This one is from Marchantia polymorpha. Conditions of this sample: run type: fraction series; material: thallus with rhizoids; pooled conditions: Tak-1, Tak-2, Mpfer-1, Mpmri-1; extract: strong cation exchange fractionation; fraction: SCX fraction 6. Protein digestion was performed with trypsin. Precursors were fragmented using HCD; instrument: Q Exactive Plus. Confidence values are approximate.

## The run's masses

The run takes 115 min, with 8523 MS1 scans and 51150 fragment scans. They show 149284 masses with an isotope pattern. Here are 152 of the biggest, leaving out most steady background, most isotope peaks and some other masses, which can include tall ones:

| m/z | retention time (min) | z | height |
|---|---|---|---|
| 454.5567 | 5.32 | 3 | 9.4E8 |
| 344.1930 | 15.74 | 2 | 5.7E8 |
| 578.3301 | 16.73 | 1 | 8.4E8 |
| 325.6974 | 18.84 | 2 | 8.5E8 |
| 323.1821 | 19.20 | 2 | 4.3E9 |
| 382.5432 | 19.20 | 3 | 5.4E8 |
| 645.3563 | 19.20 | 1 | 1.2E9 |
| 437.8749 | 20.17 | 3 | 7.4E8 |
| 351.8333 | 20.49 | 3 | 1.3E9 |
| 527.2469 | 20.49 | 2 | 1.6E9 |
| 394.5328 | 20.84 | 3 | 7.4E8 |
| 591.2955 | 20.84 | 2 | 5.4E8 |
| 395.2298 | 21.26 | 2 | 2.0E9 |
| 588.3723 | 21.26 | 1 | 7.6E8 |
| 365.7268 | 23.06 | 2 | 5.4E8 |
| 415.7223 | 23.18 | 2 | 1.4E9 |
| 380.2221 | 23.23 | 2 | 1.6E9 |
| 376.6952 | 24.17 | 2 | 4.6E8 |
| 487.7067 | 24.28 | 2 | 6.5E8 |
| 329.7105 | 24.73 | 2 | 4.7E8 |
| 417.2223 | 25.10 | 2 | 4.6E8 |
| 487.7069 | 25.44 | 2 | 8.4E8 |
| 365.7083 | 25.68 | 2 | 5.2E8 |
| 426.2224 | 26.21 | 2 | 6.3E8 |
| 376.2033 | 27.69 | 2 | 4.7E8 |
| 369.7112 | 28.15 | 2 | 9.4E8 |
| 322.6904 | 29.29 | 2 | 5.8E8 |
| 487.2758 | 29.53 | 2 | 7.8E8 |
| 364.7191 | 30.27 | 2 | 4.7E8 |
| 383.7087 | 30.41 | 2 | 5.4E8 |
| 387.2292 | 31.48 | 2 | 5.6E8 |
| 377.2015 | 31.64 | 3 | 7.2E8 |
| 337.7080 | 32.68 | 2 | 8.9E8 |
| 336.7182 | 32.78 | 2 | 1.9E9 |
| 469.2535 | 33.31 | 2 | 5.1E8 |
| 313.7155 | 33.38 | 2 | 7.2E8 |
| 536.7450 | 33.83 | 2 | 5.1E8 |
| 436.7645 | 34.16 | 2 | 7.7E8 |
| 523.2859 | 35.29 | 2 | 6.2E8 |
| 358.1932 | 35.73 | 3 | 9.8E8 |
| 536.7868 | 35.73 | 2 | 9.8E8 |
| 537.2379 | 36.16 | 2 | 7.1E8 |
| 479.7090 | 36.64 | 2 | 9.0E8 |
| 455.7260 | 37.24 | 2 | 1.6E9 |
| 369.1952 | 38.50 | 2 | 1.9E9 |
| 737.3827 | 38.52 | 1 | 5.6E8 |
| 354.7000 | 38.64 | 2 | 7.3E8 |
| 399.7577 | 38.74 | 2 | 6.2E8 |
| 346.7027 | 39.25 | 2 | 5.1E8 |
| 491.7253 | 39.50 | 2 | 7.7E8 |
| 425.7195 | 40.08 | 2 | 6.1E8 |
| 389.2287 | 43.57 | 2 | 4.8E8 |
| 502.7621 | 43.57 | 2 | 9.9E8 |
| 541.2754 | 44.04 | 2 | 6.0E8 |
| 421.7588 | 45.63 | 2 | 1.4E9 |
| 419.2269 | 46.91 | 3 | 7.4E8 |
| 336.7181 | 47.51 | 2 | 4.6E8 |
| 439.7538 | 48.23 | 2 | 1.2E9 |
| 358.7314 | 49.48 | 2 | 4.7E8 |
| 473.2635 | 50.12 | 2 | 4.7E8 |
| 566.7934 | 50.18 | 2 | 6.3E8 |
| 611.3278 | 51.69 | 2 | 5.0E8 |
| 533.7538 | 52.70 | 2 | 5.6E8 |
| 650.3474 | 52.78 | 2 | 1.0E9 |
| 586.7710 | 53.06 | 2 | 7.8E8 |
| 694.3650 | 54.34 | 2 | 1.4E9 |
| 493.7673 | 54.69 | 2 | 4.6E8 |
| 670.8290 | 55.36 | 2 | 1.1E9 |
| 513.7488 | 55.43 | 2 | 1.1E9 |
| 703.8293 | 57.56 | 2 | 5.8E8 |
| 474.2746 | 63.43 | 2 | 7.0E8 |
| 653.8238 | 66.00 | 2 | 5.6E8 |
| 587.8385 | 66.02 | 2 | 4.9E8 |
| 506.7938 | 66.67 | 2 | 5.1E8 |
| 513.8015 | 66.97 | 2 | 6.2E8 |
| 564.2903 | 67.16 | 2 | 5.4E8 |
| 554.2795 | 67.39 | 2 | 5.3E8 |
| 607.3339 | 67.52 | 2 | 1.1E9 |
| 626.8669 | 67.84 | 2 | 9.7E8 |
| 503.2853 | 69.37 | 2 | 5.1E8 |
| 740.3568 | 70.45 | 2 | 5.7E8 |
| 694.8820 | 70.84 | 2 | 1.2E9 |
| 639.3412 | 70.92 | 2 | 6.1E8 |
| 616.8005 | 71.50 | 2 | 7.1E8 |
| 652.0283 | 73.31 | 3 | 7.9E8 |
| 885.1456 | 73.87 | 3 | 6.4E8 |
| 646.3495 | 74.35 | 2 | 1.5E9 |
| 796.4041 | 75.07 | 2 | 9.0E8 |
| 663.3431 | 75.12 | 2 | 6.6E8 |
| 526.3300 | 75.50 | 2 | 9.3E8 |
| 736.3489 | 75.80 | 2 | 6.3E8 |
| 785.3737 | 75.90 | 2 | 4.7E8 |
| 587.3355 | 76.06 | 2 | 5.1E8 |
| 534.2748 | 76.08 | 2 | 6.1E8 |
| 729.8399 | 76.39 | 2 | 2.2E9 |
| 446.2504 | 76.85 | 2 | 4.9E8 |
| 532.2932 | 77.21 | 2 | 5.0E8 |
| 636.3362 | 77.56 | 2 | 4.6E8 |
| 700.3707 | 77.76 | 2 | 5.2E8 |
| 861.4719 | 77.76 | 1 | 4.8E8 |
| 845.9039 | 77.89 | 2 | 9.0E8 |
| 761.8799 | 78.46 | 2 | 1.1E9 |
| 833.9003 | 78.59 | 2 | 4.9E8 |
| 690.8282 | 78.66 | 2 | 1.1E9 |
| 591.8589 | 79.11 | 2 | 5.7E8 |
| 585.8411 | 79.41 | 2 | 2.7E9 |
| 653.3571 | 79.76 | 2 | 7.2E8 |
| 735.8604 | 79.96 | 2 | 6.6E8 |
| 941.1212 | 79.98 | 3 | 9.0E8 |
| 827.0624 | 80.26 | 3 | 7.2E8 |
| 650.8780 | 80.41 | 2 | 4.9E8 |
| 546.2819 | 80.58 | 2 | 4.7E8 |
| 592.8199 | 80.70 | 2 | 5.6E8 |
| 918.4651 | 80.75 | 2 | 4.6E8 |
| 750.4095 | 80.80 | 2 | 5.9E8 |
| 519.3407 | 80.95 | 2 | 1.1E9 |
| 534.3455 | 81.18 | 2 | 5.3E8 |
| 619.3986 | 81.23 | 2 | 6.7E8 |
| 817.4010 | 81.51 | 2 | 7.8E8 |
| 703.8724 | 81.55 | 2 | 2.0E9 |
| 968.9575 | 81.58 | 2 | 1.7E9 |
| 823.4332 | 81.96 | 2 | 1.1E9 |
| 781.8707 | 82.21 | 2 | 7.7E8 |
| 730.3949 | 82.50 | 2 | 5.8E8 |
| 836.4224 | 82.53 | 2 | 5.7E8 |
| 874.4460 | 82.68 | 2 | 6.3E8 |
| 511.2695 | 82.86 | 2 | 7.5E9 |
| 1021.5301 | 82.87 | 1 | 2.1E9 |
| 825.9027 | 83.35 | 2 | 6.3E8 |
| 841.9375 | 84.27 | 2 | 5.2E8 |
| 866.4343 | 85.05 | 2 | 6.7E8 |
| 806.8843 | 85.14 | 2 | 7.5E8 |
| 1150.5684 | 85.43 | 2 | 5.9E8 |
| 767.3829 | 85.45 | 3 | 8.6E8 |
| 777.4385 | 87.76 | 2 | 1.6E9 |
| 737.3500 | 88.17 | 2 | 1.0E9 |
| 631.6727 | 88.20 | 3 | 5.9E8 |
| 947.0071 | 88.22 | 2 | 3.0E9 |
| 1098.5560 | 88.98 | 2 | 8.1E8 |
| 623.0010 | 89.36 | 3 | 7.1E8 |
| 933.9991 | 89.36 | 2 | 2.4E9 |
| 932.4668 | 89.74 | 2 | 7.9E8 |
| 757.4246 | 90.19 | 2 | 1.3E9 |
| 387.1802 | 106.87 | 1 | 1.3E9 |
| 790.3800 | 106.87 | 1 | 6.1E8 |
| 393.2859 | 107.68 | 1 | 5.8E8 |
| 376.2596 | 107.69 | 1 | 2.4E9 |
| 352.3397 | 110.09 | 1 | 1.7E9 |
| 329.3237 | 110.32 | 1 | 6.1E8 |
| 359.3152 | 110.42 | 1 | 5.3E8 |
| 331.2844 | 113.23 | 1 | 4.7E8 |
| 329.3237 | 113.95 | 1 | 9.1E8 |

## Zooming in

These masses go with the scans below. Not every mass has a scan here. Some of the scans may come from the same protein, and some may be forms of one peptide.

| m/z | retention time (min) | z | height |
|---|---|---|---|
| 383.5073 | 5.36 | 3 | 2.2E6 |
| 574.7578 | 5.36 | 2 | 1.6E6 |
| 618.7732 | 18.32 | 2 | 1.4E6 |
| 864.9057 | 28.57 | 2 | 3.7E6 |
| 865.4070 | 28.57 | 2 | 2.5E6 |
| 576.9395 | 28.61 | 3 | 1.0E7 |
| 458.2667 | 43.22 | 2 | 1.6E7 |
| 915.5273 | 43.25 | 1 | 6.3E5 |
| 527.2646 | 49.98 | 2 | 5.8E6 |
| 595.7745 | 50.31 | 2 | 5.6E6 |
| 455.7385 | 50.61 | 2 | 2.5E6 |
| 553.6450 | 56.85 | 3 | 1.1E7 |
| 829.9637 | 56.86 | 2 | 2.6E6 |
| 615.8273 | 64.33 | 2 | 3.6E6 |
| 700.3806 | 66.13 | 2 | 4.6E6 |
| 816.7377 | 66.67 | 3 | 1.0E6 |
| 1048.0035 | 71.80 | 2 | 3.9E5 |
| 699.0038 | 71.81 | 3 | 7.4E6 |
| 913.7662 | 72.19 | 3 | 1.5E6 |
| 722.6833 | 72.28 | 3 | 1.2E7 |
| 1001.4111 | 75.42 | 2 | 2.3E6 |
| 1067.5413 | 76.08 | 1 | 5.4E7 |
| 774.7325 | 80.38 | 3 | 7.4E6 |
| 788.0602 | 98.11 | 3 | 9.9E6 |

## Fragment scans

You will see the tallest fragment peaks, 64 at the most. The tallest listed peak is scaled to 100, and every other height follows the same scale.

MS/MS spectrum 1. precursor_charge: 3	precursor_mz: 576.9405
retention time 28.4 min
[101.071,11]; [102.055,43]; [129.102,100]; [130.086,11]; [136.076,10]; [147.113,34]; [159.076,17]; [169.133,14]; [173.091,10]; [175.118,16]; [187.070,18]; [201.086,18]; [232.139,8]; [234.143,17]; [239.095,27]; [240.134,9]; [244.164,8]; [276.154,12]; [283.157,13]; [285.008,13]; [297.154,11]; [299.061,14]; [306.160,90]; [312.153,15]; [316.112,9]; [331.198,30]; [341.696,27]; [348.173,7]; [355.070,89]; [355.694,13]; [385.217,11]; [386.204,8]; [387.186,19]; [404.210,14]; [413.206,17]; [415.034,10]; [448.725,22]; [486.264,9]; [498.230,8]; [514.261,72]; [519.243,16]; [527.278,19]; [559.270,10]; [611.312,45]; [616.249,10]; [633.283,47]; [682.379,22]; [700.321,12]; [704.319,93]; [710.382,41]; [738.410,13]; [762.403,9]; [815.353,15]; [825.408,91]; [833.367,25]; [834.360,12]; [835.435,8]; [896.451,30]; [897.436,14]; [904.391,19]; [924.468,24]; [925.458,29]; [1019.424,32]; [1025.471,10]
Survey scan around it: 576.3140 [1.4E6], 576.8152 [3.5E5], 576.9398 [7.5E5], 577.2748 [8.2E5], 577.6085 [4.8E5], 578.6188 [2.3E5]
Proposed sequence: LRDEPVDAEANDQEK - 99%
Fragment assignments:
129.102 y1-18
704.319 y6
825.408 b7
306.160 b5^2
514.261 b4
633.283 y5
611.312 b5
102.055 imm(E)
710.382 b6
147.113 y1
1019.424 y9
896.451 b8
833.367 y7
448.725 b8^2
904.391 y8
387.186 y3-17
201.086 int. AE
187.070 int. DA
159.076 int. DA-28
413.206 b7^2
519.243 y4
312.153 int. PVD
815.353 y7-18
404.210 y3
355.694 b6^2
276.154 y2
385.217 b3
101.071 imm(Q)
130.086 y1-17
297.154 b5-18^2
173.091 int. AE-28
616.249 y5-17
316.112 int. DAE
486.264 a4
498.230 int. RDEP
386.204 y3-18

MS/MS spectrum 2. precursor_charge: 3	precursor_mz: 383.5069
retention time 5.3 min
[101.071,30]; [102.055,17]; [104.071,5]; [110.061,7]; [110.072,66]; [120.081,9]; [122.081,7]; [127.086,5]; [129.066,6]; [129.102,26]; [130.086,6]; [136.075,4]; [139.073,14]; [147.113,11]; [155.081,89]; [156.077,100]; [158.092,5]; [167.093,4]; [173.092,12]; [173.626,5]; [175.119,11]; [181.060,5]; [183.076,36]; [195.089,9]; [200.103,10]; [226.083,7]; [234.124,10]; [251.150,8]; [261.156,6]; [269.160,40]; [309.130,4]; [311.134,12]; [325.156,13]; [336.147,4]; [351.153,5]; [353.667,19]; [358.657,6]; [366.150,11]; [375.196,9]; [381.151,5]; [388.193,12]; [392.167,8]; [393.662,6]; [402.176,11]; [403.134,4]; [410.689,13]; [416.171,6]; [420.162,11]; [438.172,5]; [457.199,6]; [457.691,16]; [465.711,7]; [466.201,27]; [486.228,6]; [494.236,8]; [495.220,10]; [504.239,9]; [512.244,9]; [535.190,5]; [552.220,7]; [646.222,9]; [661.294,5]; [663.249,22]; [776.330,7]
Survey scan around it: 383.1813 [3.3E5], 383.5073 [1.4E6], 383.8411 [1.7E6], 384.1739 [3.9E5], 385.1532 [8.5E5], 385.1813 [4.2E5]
Proposed sequence: EAQNGHQDLH - 99%
Fragment assignments:
156.077 y1
110.072 imm(H)
269.160 y2
183.076 b2-18
101.071 imm(Q)
466.201 y8-17^2
353.667 y6^2
102.055 a1
410.689 y7^2
325.156 y5^2
311.134 b3-18
173.092 a2
402.176 y7-17^2
200.103 int. AQ
495.220 y4-17
512.244 y4
195.089 int. GH
494.236 y4-18
251.150 y2-18
465.711 y8-18^2
381.151 int. HQD
438.172 int. GHQD
167.093 int. GH-28
309.130 int. NGH

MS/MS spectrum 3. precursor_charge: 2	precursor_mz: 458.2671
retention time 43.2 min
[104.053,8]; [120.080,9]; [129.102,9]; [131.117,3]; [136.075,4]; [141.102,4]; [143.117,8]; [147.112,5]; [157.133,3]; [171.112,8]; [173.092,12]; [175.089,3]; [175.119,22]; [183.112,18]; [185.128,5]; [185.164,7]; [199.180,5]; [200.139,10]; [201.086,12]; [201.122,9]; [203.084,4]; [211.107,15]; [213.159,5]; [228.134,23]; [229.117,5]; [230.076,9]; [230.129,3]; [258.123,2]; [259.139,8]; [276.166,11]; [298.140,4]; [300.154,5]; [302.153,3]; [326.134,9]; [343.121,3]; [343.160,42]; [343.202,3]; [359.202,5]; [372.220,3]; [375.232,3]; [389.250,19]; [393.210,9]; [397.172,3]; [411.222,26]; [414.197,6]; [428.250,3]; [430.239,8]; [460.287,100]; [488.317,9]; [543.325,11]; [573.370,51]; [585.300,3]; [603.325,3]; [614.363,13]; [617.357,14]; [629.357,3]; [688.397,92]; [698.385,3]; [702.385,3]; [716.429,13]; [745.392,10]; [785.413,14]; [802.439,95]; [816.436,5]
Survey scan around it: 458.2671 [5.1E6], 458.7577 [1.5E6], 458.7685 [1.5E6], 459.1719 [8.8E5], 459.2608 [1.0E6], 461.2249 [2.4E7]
Proposed sequence: INDIAITR - 99%
Fragment assignments:
460.287 y4
802.439 y7
688.397 y6
573.370 y5
343.160 b3
228.134 b2
175.119 y1
389.250 y3
211.107 b2-17
785.413 y7-17
276.166 y2
200.139 a2
393.210 y7-17^2
230.076 int. ND
326.134 b3-17
201.122 int. DI-28
259.139 y2-17
414.197 int. NDIA
229.117 int. DI
300.154 int. DIA
185.128 int. IA
157.133 int. IA-28
372.220 y3-17

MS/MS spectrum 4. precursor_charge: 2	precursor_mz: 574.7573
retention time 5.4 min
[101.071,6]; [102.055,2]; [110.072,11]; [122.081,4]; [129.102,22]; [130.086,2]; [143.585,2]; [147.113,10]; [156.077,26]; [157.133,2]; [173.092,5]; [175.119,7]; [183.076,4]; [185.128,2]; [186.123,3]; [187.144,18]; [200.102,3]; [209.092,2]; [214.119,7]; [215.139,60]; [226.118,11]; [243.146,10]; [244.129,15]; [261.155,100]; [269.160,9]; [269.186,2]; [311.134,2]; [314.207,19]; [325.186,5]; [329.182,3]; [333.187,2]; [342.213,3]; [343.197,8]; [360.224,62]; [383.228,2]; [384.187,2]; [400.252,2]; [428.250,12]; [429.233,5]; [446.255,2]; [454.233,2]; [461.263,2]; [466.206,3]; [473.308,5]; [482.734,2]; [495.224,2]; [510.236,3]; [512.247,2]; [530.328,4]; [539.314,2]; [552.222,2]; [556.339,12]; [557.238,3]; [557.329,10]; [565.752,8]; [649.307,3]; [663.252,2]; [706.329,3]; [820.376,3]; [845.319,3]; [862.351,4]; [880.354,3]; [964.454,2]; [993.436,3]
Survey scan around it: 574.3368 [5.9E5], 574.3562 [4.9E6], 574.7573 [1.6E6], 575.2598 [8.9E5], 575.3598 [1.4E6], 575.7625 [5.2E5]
The same neutral mass as scan 2, in a different charge state and at about the same time. Shared peaks include scan 2's y1, y2 and y4.
Proposed sequence: EAQNGHQDLH - 99%
Fragment assignments:
156.077 y1
110.072 imm(H)
269.160 y2
565.752 parent-18^2
101.071 imm(Q)
173.092 a2
862.351 b8-18
183.076 b2-18
820.376 y7
706.329 y6
466.206 y8-17^2
649.307 y5
880.354 b8
510.236 y9^2
993.436 b9
311.134 b3-18
384.187 y3
102.055 a1
512.247 y4
495.224 y4-17

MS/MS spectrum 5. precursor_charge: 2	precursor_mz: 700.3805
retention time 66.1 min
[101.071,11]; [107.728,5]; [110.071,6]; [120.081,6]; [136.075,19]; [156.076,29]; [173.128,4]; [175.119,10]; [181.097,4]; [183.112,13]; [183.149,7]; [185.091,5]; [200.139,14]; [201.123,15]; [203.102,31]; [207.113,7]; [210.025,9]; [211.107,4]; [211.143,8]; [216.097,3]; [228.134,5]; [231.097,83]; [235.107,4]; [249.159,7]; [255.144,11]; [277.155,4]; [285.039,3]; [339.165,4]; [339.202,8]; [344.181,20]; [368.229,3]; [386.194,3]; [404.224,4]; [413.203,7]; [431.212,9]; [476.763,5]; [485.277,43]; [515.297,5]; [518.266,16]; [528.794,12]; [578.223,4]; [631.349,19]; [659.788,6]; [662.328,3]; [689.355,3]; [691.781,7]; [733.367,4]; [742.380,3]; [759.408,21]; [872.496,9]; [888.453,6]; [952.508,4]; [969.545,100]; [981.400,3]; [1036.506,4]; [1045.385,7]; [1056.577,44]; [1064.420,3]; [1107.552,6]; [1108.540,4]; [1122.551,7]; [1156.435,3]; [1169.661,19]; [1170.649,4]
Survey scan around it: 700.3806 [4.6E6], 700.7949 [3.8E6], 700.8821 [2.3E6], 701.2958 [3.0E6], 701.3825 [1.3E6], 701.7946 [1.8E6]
Proposed sequence: TELSPLQINTQR - 99%
Fragment assignments:
969.545 y8
231.097 b2
1056.577 y9
485.277 y8^2
203.102 a2
759.408 y6
344.181 b3
1169.661 y10
631.349 y5
518.266 y4
201.123 int. LS
200.139 int. IN-28
183.112 int. LS-18
528.794 y9^2
101.071 imm(Q)
175.119 y1
431.212 b4
872.496 y7
339.202 int. PLQ
211.143 int. PL
183.149 int. PL-28
413.203 b4-18
185.091 int. SP
228.134 int. IN
476.763 y8-17^2
404.224 y3
173.128 int. LS-28
216.097 int. NT
742.380 y6-17

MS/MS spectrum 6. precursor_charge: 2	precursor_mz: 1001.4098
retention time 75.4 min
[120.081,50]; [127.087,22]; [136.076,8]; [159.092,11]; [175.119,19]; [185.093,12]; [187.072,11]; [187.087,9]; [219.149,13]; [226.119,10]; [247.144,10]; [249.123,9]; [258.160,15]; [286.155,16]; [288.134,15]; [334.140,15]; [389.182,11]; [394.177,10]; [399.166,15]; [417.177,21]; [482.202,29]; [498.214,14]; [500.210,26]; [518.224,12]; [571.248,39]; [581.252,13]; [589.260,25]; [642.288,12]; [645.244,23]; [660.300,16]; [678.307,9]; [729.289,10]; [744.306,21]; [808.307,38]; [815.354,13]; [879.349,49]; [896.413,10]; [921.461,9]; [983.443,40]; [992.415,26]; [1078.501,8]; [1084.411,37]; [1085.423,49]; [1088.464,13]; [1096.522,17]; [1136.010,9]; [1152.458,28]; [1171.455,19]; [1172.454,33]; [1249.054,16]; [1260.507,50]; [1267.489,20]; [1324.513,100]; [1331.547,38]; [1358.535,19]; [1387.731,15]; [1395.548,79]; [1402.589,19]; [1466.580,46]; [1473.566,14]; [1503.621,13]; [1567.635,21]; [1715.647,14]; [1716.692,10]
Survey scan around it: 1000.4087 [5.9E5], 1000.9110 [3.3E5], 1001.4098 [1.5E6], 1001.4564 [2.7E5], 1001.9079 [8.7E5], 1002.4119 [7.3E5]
Proposed sequence: VWGN[Deamidated]ADWSPEEGYDC[Carbamidomethyl]SK with an M+1 precursor - 55%; else VWGNADWSPEEGYDC[Carbamidomethyl]SK with an M+2 precursor - 15%; else other - 30%
Fragment assignments for the leading candidate:
1085.423 y9+i
1084.411 y9
1172.454 y10+i
1171.455 y10
286.155 b2
258.160 a2
1715.647 y15
159.092 imm(W)
729.289 y6
394.177 y3
136.076 imm(Y)

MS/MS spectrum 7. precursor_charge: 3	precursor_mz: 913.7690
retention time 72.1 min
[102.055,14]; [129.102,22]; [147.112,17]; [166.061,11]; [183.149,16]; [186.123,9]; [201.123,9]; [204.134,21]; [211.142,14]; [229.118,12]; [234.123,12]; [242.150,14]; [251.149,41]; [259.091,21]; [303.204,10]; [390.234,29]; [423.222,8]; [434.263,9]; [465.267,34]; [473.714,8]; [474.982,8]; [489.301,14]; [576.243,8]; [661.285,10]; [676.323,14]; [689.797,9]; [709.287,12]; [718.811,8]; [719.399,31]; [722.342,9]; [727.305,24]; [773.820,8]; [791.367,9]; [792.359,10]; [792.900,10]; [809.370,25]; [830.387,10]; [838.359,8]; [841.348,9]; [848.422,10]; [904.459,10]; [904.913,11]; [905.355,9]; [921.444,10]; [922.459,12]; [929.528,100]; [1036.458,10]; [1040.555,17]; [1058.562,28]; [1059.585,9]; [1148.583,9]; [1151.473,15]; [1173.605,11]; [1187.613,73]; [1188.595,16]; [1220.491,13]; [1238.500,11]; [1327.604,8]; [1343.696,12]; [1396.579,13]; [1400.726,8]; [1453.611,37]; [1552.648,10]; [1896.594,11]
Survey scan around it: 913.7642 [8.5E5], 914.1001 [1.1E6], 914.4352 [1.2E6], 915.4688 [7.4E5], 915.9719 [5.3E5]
Proposed sequence: IHPSVEEEDDSTGGVEEPITEVSVGK - 99%
Fragment assignments:
929.528 y9
1187.613 y11
251.149 b2
1453.611 b14
465.267 y9^2
719.399 y7
390.234 y4
1058.562 y10
727.305 b14^2
129.102 y1-18
204.134 y2
259.091 int. EE
147.112 y1
1040.555 y10-18
183.149 int. PI-28
1151.473 b10
489.301 y5
102.055 imm(E)
211.142 int. PI
1396.579 b13
1220.491 b11-18
1343.696 y13
229.118 int. VE
1238.500 b11
1036.458 b9
830.387 y24^3
921.444 b8
661.285 b12-18^2
303.204 y3
1552.648 b15
186.123 y2-18
689.797 b13-18^2
841.348 b16^2
201.123 int. VE-28
1400.726 y14
576.243 b10^2

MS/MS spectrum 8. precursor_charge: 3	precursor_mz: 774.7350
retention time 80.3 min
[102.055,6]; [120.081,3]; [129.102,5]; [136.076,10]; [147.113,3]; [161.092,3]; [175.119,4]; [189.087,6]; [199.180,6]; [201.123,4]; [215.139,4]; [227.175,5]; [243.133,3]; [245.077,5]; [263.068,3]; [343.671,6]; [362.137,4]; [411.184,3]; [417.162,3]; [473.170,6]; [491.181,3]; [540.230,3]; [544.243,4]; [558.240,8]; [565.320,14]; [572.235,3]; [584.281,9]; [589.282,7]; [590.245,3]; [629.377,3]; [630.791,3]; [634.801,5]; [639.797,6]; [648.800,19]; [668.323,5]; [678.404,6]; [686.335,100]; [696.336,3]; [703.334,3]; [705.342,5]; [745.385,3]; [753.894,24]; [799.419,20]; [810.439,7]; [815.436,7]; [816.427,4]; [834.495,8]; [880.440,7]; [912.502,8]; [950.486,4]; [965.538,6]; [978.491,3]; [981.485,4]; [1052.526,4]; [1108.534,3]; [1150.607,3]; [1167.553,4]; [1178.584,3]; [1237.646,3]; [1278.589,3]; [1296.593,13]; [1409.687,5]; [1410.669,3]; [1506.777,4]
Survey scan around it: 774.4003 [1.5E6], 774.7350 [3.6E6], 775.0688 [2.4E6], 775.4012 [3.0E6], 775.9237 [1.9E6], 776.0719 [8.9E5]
Proposed sequence: EVDM[Oxidation]VIIPATSGQMGVLPGHVR - 99%
Fragment assignments:
753.894 y15^2
565.320 y5
834.495 y8
810.439 y16^2
473.170 b4-18
678.404 y6
102.055 a1
965.538 y9
175.119 y1
201.123 a2
1506.777 y15
362.137 int. VDM[Oxidation]
1237.646 y12
572.235 b5-18
590.245 b5
703.334 b6
1150.607 y11
491.181 b4
745.385 y15-17^2
Likely co-fragmented peptide: TSTADKYLTADELLIPPSEEK, 3+, precursor 774.40. Ions: y1 147.113, b2 189.087, y5 589.282, y6 686.335, y7 799.419, b8 880.440, y8 912.502, b9 981.485, b10 1052.526, b11 1167.553, b12 1296.593, b13 1409.687

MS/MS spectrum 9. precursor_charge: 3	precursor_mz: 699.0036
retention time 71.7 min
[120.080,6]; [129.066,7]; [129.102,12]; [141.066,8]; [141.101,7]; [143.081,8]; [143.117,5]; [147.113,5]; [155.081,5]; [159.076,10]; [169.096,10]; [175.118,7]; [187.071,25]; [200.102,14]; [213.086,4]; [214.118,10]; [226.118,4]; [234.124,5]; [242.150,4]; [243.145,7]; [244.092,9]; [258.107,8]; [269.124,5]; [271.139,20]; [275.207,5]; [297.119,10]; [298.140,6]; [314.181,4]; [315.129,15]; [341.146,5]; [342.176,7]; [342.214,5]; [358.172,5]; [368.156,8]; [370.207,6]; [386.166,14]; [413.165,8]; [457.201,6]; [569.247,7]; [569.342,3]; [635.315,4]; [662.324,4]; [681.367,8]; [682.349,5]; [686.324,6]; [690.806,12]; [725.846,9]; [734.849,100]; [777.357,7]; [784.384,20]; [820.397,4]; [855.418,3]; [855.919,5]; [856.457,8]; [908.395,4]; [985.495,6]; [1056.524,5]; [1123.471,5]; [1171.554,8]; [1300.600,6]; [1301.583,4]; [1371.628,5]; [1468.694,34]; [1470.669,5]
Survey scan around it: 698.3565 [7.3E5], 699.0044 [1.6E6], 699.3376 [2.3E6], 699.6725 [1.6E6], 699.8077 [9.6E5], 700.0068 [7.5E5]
Proposed sequence: ADAGAAAVPAEDAESAEFFKK - 99%
Fragment assignments:
734.849 y13^2
1468.694 y13
187.071 b2
784.384 y14^2
271.139 int. AGAA
315.129 b4
386.166 b5
200.102 int. AGA
129.102 y1-18
159.076 a2
297.119 b4-18
169.096 int. PA
214.118 int. AAA
725.846 y13-18^2
244.092 int. DAG
143.081 int. AA
1171.554 y10
258.107 b3
368.156 b5-18
856.457 y7
681.367 y5-17
413.165 int. PAED
129.066 int. AG
141.101 int. PA-28
298.140 int. PAE
120.080 imm(F)
985.495 y8
457.201 b6
686.324 y12^2
1300.600 y11
855.919 y16^2+i
1056.524 y9
1371.628 y12
275.207 y2
147.113 y1
358.172 a5
242.150 int. AAV
855.418 y16^2
569.342 y4

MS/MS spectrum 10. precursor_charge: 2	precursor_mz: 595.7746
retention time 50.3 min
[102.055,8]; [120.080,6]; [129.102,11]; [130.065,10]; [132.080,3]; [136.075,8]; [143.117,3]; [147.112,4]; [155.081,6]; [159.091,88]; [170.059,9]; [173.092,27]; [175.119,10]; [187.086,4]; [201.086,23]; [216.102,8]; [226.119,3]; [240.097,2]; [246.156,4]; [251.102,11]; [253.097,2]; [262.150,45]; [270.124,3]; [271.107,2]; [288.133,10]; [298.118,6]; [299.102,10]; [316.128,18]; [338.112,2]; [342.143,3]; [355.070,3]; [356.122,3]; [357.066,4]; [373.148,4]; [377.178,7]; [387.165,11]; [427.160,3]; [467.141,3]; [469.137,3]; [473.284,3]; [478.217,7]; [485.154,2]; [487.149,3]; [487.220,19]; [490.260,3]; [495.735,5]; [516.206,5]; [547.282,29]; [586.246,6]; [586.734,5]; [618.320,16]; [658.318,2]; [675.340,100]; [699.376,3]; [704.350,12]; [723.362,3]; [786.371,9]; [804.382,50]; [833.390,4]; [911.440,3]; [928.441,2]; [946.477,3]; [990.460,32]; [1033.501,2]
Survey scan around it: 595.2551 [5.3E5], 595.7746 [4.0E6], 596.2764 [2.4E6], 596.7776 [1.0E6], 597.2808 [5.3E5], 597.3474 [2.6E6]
Proposed sequence: AEWEGAGLDSR - 99%
Fragment assignments:
675.340 y7
159.091 imm(W)
804.382 y8
262.150 y2
990.460 y9
547.282 y5
173.092 a2
201.086 b2
487.220 y9-17^2
316.128 int. EW
618.320 y6
387.165 b3
175.119 y1
288.133 int. EW-28
786.371 y8-18
102.055 imm(E)
377.178 y3
298.118 int. EW-18
495.735 y9^2
516.206 b4
373.148 int. WEG
490.260 y4
658.318 y7-17

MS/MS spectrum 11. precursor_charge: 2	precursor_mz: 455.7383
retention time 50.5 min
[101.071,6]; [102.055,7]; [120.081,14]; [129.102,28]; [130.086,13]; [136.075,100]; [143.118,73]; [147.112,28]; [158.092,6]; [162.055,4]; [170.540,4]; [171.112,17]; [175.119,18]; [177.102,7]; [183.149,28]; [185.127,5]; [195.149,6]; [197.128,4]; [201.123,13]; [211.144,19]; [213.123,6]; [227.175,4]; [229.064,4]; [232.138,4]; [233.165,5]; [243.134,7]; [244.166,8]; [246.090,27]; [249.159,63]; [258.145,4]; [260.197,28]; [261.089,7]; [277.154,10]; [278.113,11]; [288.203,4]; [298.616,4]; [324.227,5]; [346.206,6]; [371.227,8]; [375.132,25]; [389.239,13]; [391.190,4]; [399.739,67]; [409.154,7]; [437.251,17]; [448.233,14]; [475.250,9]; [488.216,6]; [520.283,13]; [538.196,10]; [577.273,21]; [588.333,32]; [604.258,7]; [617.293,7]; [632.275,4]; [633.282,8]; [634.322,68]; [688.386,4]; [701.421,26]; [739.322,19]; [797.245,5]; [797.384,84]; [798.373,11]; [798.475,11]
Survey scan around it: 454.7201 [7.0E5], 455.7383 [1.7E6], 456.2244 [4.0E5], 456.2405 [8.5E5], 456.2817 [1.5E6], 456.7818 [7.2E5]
Proposed sequence: IYNMELK - 99%
Fragment assignments:
136.075 imm(Y)
797.384 y6
634.322 y5
249.159 a2
260.197 y2
147.112 y1
129.102 y1-18
246.090 int. NM
375.132 int. NME
389.239 y3
130.086 y1-17
520.283 y4
278.113 int. YN
538.196 int. YNME
277.154 b2
371.227 y3-18
102.055 imm(E)
617.293 y5-17
243.134 int. EL
409.154 int. YNM
261.089 int. ME
488.216 int. NMEL
Likely co-fragmented peptide: LPIIEAQK, 2+, precursor 456.28. Ions: b2 211.144, b3 324.227, y3 346.206, y4 475.250, y5 588.333, y6 701.421, y7 798.475

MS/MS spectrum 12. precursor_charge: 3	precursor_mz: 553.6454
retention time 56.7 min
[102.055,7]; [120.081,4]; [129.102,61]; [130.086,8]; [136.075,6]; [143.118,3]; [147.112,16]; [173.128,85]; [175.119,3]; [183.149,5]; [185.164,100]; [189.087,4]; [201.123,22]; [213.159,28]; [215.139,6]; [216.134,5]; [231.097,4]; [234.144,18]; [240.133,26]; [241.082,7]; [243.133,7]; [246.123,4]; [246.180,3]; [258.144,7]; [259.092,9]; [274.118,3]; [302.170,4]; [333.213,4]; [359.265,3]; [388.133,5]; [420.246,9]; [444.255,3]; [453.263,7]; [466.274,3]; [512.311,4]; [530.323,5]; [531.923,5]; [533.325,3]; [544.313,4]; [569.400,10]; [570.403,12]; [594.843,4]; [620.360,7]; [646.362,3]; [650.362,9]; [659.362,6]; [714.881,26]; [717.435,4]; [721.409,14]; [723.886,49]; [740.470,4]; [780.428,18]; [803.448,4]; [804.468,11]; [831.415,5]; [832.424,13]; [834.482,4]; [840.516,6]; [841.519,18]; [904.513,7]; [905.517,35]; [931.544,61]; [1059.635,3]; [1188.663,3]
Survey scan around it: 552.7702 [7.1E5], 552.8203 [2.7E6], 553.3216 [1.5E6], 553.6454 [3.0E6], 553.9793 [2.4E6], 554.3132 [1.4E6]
Proposed sequence: VIEEEKPITSLSVSK - 99%
Fragment assignments:
185.164 a2
173.128 int. SL-28
129.102 y1-18
931.544 y9
723.886 y13^2
213.159 b2
240.133 int. EK-18
714.881 y13-18^2
201.123 int. SL
234.144 y2
780.428 y14^2
147.112 y1
721.409 y7
259.092 int. EE
420.246 y4
650.362 y12-18^2
130.086 y1-17
243.133 int. IE
620.360 y6
241.082 int. EE-18
258.144 int. EK
102.055 imm(E)
659.362 y12^2
215.139 int. IT
530.323 y10^2
388.133 int. EEE
216.134 y2-18
302.170 y6-17^2
594.843 y11^2
189.087 int. TS
333.213 y3
231.097 int. EE-28
533.325 y5
1059.635 y10
466.274 y9^2

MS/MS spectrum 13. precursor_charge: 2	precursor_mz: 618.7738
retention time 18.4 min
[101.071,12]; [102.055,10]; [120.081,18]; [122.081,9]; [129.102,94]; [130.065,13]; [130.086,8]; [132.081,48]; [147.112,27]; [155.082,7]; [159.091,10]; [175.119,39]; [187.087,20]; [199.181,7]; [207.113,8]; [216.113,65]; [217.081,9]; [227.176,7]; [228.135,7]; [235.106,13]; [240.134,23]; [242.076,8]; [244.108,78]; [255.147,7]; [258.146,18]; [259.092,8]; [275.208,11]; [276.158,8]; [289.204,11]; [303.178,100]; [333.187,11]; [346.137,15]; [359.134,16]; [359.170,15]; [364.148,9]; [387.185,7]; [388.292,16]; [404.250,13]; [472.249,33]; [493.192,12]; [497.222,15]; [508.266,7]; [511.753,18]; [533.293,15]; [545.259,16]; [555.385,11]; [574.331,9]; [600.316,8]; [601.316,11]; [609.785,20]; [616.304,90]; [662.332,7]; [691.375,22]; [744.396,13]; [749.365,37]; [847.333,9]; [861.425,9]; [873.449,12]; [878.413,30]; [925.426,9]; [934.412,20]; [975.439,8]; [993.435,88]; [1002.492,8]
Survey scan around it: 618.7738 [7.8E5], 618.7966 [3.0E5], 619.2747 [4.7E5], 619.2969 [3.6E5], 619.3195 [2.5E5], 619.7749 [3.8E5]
Proposed sequence: GWDESEEKEK - 99%
Fragment assignments:
129.102 y1-18
993.435 y8
244.108 b2
216.113 a2
749.365 y6
878.413 y7
147.112 y1
258.146 y2-18
359.134 b3
533.293 y4
497.222 y8^2
404.250 y3
102.055 imm(E)
159.091 imm(W)
276.158 y2
130.086 y1-17
662.332 y5
387.185 int. EEK

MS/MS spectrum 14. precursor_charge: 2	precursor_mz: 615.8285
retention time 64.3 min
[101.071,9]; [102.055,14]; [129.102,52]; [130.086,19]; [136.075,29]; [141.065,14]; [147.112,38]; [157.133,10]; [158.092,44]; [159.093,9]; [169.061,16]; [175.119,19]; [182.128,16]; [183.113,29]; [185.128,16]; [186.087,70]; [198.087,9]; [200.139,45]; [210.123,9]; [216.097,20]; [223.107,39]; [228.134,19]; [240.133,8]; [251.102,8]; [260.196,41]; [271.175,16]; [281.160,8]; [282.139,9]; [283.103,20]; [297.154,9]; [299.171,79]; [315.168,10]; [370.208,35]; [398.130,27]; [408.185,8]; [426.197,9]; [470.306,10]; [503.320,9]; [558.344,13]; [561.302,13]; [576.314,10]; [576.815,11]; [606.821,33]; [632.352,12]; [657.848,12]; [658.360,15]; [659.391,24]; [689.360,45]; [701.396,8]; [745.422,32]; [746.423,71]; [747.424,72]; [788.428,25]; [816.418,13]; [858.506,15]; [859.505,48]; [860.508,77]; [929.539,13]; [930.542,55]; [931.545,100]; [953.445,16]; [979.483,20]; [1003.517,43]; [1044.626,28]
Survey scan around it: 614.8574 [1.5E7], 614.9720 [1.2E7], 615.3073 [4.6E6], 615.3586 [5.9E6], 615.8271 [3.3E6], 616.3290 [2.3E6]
Proposed sequence: QVSQVGAWDLK - 99%
Fragment assignments:
129.102 y1-18
200.139 a2
689.360 y6
1003.517 y9
260.196 y2
147.112 y1
606.821 parent-18^2
788.428 y7
130.086 y1-17
228.134 b2
953.445 b9-18
561.302 y4
315.168 b3
101.071 a1
210.123 b2-18
159.093 imm(W)
426.197 b4-17
297.154 b3-18
Likely co-fragmented peptide: NALALSTSPVVR, 2+, precursor 614.36. Ions: y1 175.119, b2 186.087, b3 299.171, b4 370.208, y4 470.306, y7 745.422, y8 858.506, y9 929.539

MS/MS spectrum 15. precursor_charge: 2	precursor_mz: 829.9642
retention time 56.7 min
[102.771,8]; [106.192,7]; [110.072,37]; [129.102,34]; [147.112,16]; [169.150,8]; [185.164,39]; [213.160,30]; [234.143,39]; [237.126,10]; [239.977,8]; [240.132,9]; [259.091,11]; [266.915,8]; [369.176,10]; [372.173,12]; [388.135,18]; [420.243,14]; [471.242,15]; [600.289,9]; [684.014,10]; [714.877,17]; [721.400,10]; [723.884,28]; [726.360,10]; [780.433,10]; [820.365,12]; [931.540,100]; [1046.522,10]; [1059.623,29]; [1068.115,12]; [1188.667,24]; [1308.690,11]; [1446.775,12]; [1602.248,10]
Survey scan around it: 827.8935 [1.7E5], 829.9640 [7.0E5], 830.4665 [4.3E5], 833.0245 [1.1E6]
Same neutral mass as scan 12, in a different charge state and at about the same time. Shared peaks include that scan's y1, y2, y4, y7, y9, y10, y13^2 and y14^2.
Proposed sequence: VIEEEKPITSLSVSK - 99%
Fragment assignments:
931.540 y9
234.143 y2
185.164 a2
129.102 y1-18
213.160 b2
1059.623 y10
723.884 y13^2
1188.667 y11
388.135 int. EEE
714.877 y13-18^2
147.112 y1
471.242 b4
420.243 y4
1446.775 y13
372.173 int. IEE
1308.690 b12-18
259.091 int. EE
721.400 y7
780.433 y14^2
600.289 b5

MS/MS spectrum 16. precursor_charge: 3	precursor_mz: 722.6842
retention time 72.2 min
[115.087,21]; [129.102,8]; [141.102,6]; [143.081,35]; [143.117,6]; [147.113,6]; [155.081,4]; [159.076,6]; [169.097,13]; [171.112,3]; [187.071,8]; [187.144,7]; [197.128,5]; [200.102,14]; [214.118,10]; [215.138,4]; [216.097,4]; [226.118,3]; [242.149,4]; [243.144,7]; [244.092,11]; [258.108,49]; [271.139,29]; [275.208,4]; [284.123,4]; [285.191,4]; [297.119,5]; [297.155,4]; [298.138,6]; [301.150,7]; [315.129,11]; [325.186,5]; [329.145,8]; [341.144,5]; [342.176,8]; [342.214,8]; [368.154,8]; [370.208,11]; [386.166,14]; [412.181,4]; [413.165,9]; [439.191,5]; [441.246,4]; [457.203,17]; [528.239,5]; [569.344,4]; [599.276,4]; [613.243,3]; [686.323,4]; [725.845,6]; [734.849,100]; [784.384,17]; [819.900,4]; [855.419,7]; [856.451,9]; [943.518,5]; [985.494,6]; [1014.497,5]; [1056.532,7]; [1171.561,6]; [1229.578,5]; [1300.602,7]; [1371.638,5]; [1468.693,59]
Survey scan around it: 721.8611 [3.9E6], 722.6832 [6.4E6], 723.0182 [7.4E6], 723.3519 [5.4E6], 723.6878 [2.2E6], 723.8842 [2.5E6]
Relative to scan 9, this peptide measures about 71.04 Da heavier. Shared peaks include that scan's y10, y11, y12, y12^2, y13, y13^2, y14^2 and y16^2. Shifted by that mass: scan 9's b2 to 258.108 (b3 here), b3 to 329.145 (b4 here), b4 to 386.166 (b5 here), b5 to 457.203 (b6 here), b6 to 528.239 (b7 here).
Proposed sequence: AADAGAAAVPAEDAESAEFFKK - 99%
Fragment assignments:
734.849 y13^2
1468.693 y13
258.108 b3
143.081 b2
271.139 int. AGAA
115.087 a2
457.203 b6
784.384 y14^2
200.102 int. AGA
386.166 b5
169.097 int. PA
315.129 int. ADAG
244.092 int. DAG
214.118 int. AAA
856.451 y7
413.165 int. PAED
329.145 b4
187.071 int. AD
129.102 y1-18
368.154 b5-18
855.419 y16^2
1300.602 y11
1056.532 y9
301.150 a4
1171.561 y10
298.138 int. PAE
985.494 y8
141.102 int. PA-28
147.113 y1
159.076 int. SA
725.845 y13-18^2
143.117 int. AV-28
197.128 int. VP
1371.638 y12
439.191 b6-18
528.239 b7
599.276 b8
819.900 y15^2
242.149 int. AAV
569.344 y4
686.323 y12^2
275.208 y2
171.112 int. AV
613.243 int. PAEDAE

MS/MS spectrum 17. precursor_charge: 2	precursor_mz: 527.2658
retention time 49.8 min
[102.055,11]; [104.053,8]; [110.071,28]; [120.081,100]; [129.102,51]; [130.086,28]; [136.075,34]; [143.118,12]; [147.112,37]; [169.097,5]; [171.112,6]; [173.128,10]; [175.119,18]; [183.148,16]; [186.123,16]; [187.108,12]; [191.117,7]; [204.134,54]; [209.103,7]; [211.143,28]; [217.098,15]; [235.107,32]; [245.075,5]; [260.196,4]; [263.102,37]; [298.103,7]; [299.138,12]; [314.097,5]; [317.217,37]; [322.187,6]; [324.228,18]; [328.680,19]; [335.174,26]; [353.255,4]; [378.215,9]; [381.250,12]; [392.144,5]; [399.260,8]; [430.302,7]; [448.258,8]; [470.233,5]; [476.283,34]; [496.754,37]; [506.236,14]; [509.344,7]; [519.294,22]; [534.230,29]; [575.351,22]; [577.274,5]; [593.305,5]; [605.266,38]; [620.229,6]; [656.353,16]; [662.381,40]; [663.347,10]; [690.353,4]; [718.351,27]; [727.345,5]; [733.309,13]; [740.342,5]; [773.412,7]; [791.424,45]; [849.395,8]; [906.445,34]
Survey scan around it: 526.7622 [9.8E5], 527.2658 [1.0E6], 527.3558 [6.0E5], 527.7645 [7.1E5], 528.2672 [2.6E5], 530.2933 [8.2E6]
Proposed sequence: FDESVSTLR - 99%
Fragment assignments:
120.081 imm(F)
791.424 y7
662.381 y6
263.102 b2
476.283 y4
906.445 y8
235.107 a2
575.351 y5
175.119 y1
102.055 imm(E)
773.412 y7-18
392.144 b3

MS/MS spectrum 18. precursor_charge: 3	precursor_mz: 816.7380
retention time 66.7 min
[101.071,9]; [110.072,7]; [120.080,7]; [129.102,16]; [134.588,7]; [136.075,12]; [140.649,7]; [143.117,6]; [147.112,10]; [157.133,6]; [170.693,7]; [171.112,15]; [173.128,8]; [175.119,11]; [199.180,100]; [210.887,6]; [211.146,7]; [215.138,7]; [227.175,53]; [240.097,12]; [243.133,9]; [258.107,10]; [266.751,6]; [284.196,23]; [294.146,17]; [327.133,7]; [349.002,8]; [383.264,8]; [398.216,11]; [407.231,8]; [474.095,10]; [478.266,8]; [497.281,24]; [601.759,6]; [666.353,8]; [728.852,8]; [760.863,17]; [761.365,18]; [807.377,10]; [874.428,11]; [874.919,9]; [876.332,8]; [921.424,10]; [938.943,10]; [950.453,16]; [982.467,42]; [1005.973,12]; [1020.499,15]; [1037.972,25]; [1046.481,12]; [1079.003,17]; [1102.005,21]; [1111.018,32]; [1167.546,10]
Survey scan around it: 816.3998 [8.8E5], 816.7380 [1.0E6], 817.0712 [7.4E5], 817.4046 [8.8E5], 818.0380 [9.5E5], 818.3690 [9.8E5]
Proposed sequence: LLEQSENLGEEGKVDEAQALM[Oxidation]K with an M+1 precursor - 99%
Fragment assignments:
199.180 a2
227.175 b2
982.467 y18^2
1111.018 y20^2
1037.972 y19-17^2
1102.005 y20-18^2
761.365 y14^2+i
294.146 y2
760.863 y14^2
129.102 y1-18
1020.499 y9
171.112 int. LG
1046.481 y19^2
240.097 int. EQ-18
874.428 y16^2
1167.546 y21^2
147.112 y1
921.424 y8
258.107 int. EQ
938.943 y17^2
101.071 imm(Q)
243.133 int. LE
478.266 y4
407.231 y3
215.138 int. LE-28
143.117 int. LG-28

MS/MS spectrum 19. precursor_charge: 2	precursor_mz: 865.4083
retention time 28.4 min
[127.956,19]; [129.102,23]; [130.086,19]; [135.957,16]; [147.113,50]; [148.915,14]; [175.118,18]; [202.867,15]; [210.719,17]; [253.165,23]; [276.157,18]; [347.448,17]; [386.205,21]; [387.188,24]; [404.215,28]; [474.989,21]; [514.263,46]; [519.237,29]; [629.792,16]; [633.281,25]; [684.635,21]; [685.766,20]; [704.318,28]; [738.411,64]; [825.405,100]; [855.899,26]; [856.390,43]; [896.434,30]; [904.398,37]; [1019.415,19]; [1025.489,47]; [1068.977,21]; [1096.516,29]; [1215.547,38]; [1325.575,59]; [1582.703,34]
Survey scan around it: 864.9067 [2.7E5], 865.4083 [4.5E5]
Proposed sequence: LRDEPVDAEANDQEK with an M+1 precursor - 99%
Fragment assignments:
825.405 b7
1325.575 b12
147.113 y1
1025.489 b9
514.263 b4
856.390 parent-17^2
1215.547 y11
904.398 y8
1582.703 b14
896.434 b8
519.237 y4
1096.516 b10
404.215 y3
704.318 y6
855.899 parent-18^2
633.281 y5
387.188 y3-17
253.165 b2-17
129.102 y1-18
386.205 y3-18
1019.415 y9
130.086 y1-17
276.157 y2

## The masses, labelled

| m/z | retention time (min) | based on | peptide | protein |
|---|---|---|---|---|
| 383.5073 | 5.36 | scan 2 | EAQNGHQDLH | Deoxyhypusine synthase (A0A176VDT4) |
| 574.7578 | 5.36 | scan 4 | EAQNGHQDLH | Deoxyhypusine synthase (A0A176VDT4) |
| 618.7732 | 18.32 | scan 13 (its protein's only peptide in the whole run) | GWDESEEKEK | phospholipid:diacylglycerol acyltransferase (A0A176W2L9) (rests on one peptide) |
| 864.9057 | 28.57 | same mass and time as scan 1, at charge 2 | LRDEPVDAEANDQEK | Deoxyhypusine synthase (A0A176VDT4) |
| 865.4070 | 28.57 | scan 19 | LRDEPVDAEANDQEK with an M+1 precursor | Deoxyhypusine synthase (A0A176VDT4) |
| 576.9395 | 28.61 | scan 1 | LRDEPVDAEANDQEK | Deoxyhypusine synthase (A0A176VDT4) |
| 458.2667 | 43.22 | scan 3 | INDIAITR | CTLH domain-containing protein (A0A176VE31) |
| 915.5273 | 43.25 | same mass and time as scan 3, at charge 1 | INDIAITR | CTLH domain-containing protein (A0A176VE31) |
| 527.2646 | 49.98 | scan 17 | FDESVSTLR | CTLH domain-containing protein (A0A176VE31) |
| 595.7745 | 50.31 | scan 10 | AEWEGAGLDSR | CTLH domain-containing protein (A0A176VE31) |
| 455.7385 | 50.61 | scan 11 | IYNMELK | CTLH domain-containing protein (A0A176VE31) |
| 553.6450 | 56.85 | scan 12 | VIEEEKPITSLSVSK | CTLH domain-containing protein (A0A176VE31) |
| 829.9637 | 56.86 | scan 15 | VIEEEKPITSLSVSK | CTLH domain-containing protein (A0A176VE31) |
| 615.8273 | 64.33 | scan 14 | QVSQVGAWDLK | PROP1-like PPR domain-containing protein (A0A176VWG0) |
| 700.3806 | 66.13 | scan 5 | TELSPLQINTQR | CTLH domain-containing protein (A0A176VE31) |
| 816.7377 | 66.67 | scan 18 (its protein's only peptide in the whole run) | LLEQSENLGEEGKVDEAQALM[Oxidation]K with an M+1 precursor | Luc7-like protein 3 (A0A176W202) (rests on one peptide) |
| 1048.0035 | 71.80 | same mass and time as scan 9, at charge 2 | ADAGAAAVPAEDAESAEFFKK | ATP synthase F1 complex delta/epsilon subunit N-terminal domain-containing protein (A0AAF6C1H2) |
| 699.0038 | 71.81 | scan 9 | ADAGAAAVPAEDAESAEFFKK | ATP synthase F1 complex delta/epsilon subunit N-terminal domain-containing protein (A0AAF6C1H2) |
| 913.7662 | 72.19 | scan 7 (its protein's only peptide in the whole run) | IHPSVEEEDDSTGGVEEPITEVSVGK | SART-1 family protein DOT2 (A0A176VUA6) (rests on one peptide) |
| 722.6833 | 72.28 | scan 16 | AADAGAAAVPAEDAESAEFFKK | ATP synthase F1 complex delta/epsilon subunit N-terminal domain-containing protein (A0AAF6C1H2) |
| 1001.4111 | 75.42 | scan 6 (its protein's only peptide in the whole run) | VWGN[Deamidated]ADWSPEEGYDC[Carbamidomethyl]SK with an M+1 precursor (uncertain) | phospholipid:diacylglycerol acyltransferase (A0A176W2L9), if the peptide is right (rests on one peptide) |
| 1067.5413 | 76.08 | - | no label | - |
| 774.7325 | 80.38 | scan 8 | EVDM[Oxidation]VIIPATSGQMGVLPGHVR | ATP synthase F1 complex delta/epsilon subunit N-terminal domain-containing protein (A0AAF6C1H2) |
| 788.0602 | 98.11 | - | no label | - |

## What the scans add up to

- Scans 1, 2, 4 and 19: 2 peptides of Deoxyhypusine synthase (AXG93_461s1010, A0A176VDT4). These scans cover residues 74-88 and 370-379 of its 379 residues.
- Scans 3, 5, 10, 11, 12, 15 and 17: 6 peptides of CTLH domain-containing protein (AXG93_1923s1270, A0A176VE31). These scans cover residues 108-116, 156-167, 187-197, 401-408, 424-430 and 434-448 of its 593 residues.
- Scans 8, 9 and 16: 3 peptides of ATP synthase F1 complex delta/epsilon subunit N-terminal domain-containing protein (Mp_7g19560, A0AAF6C1H2). These scans cover residues 26-47 and 94-115 of its 208 residues.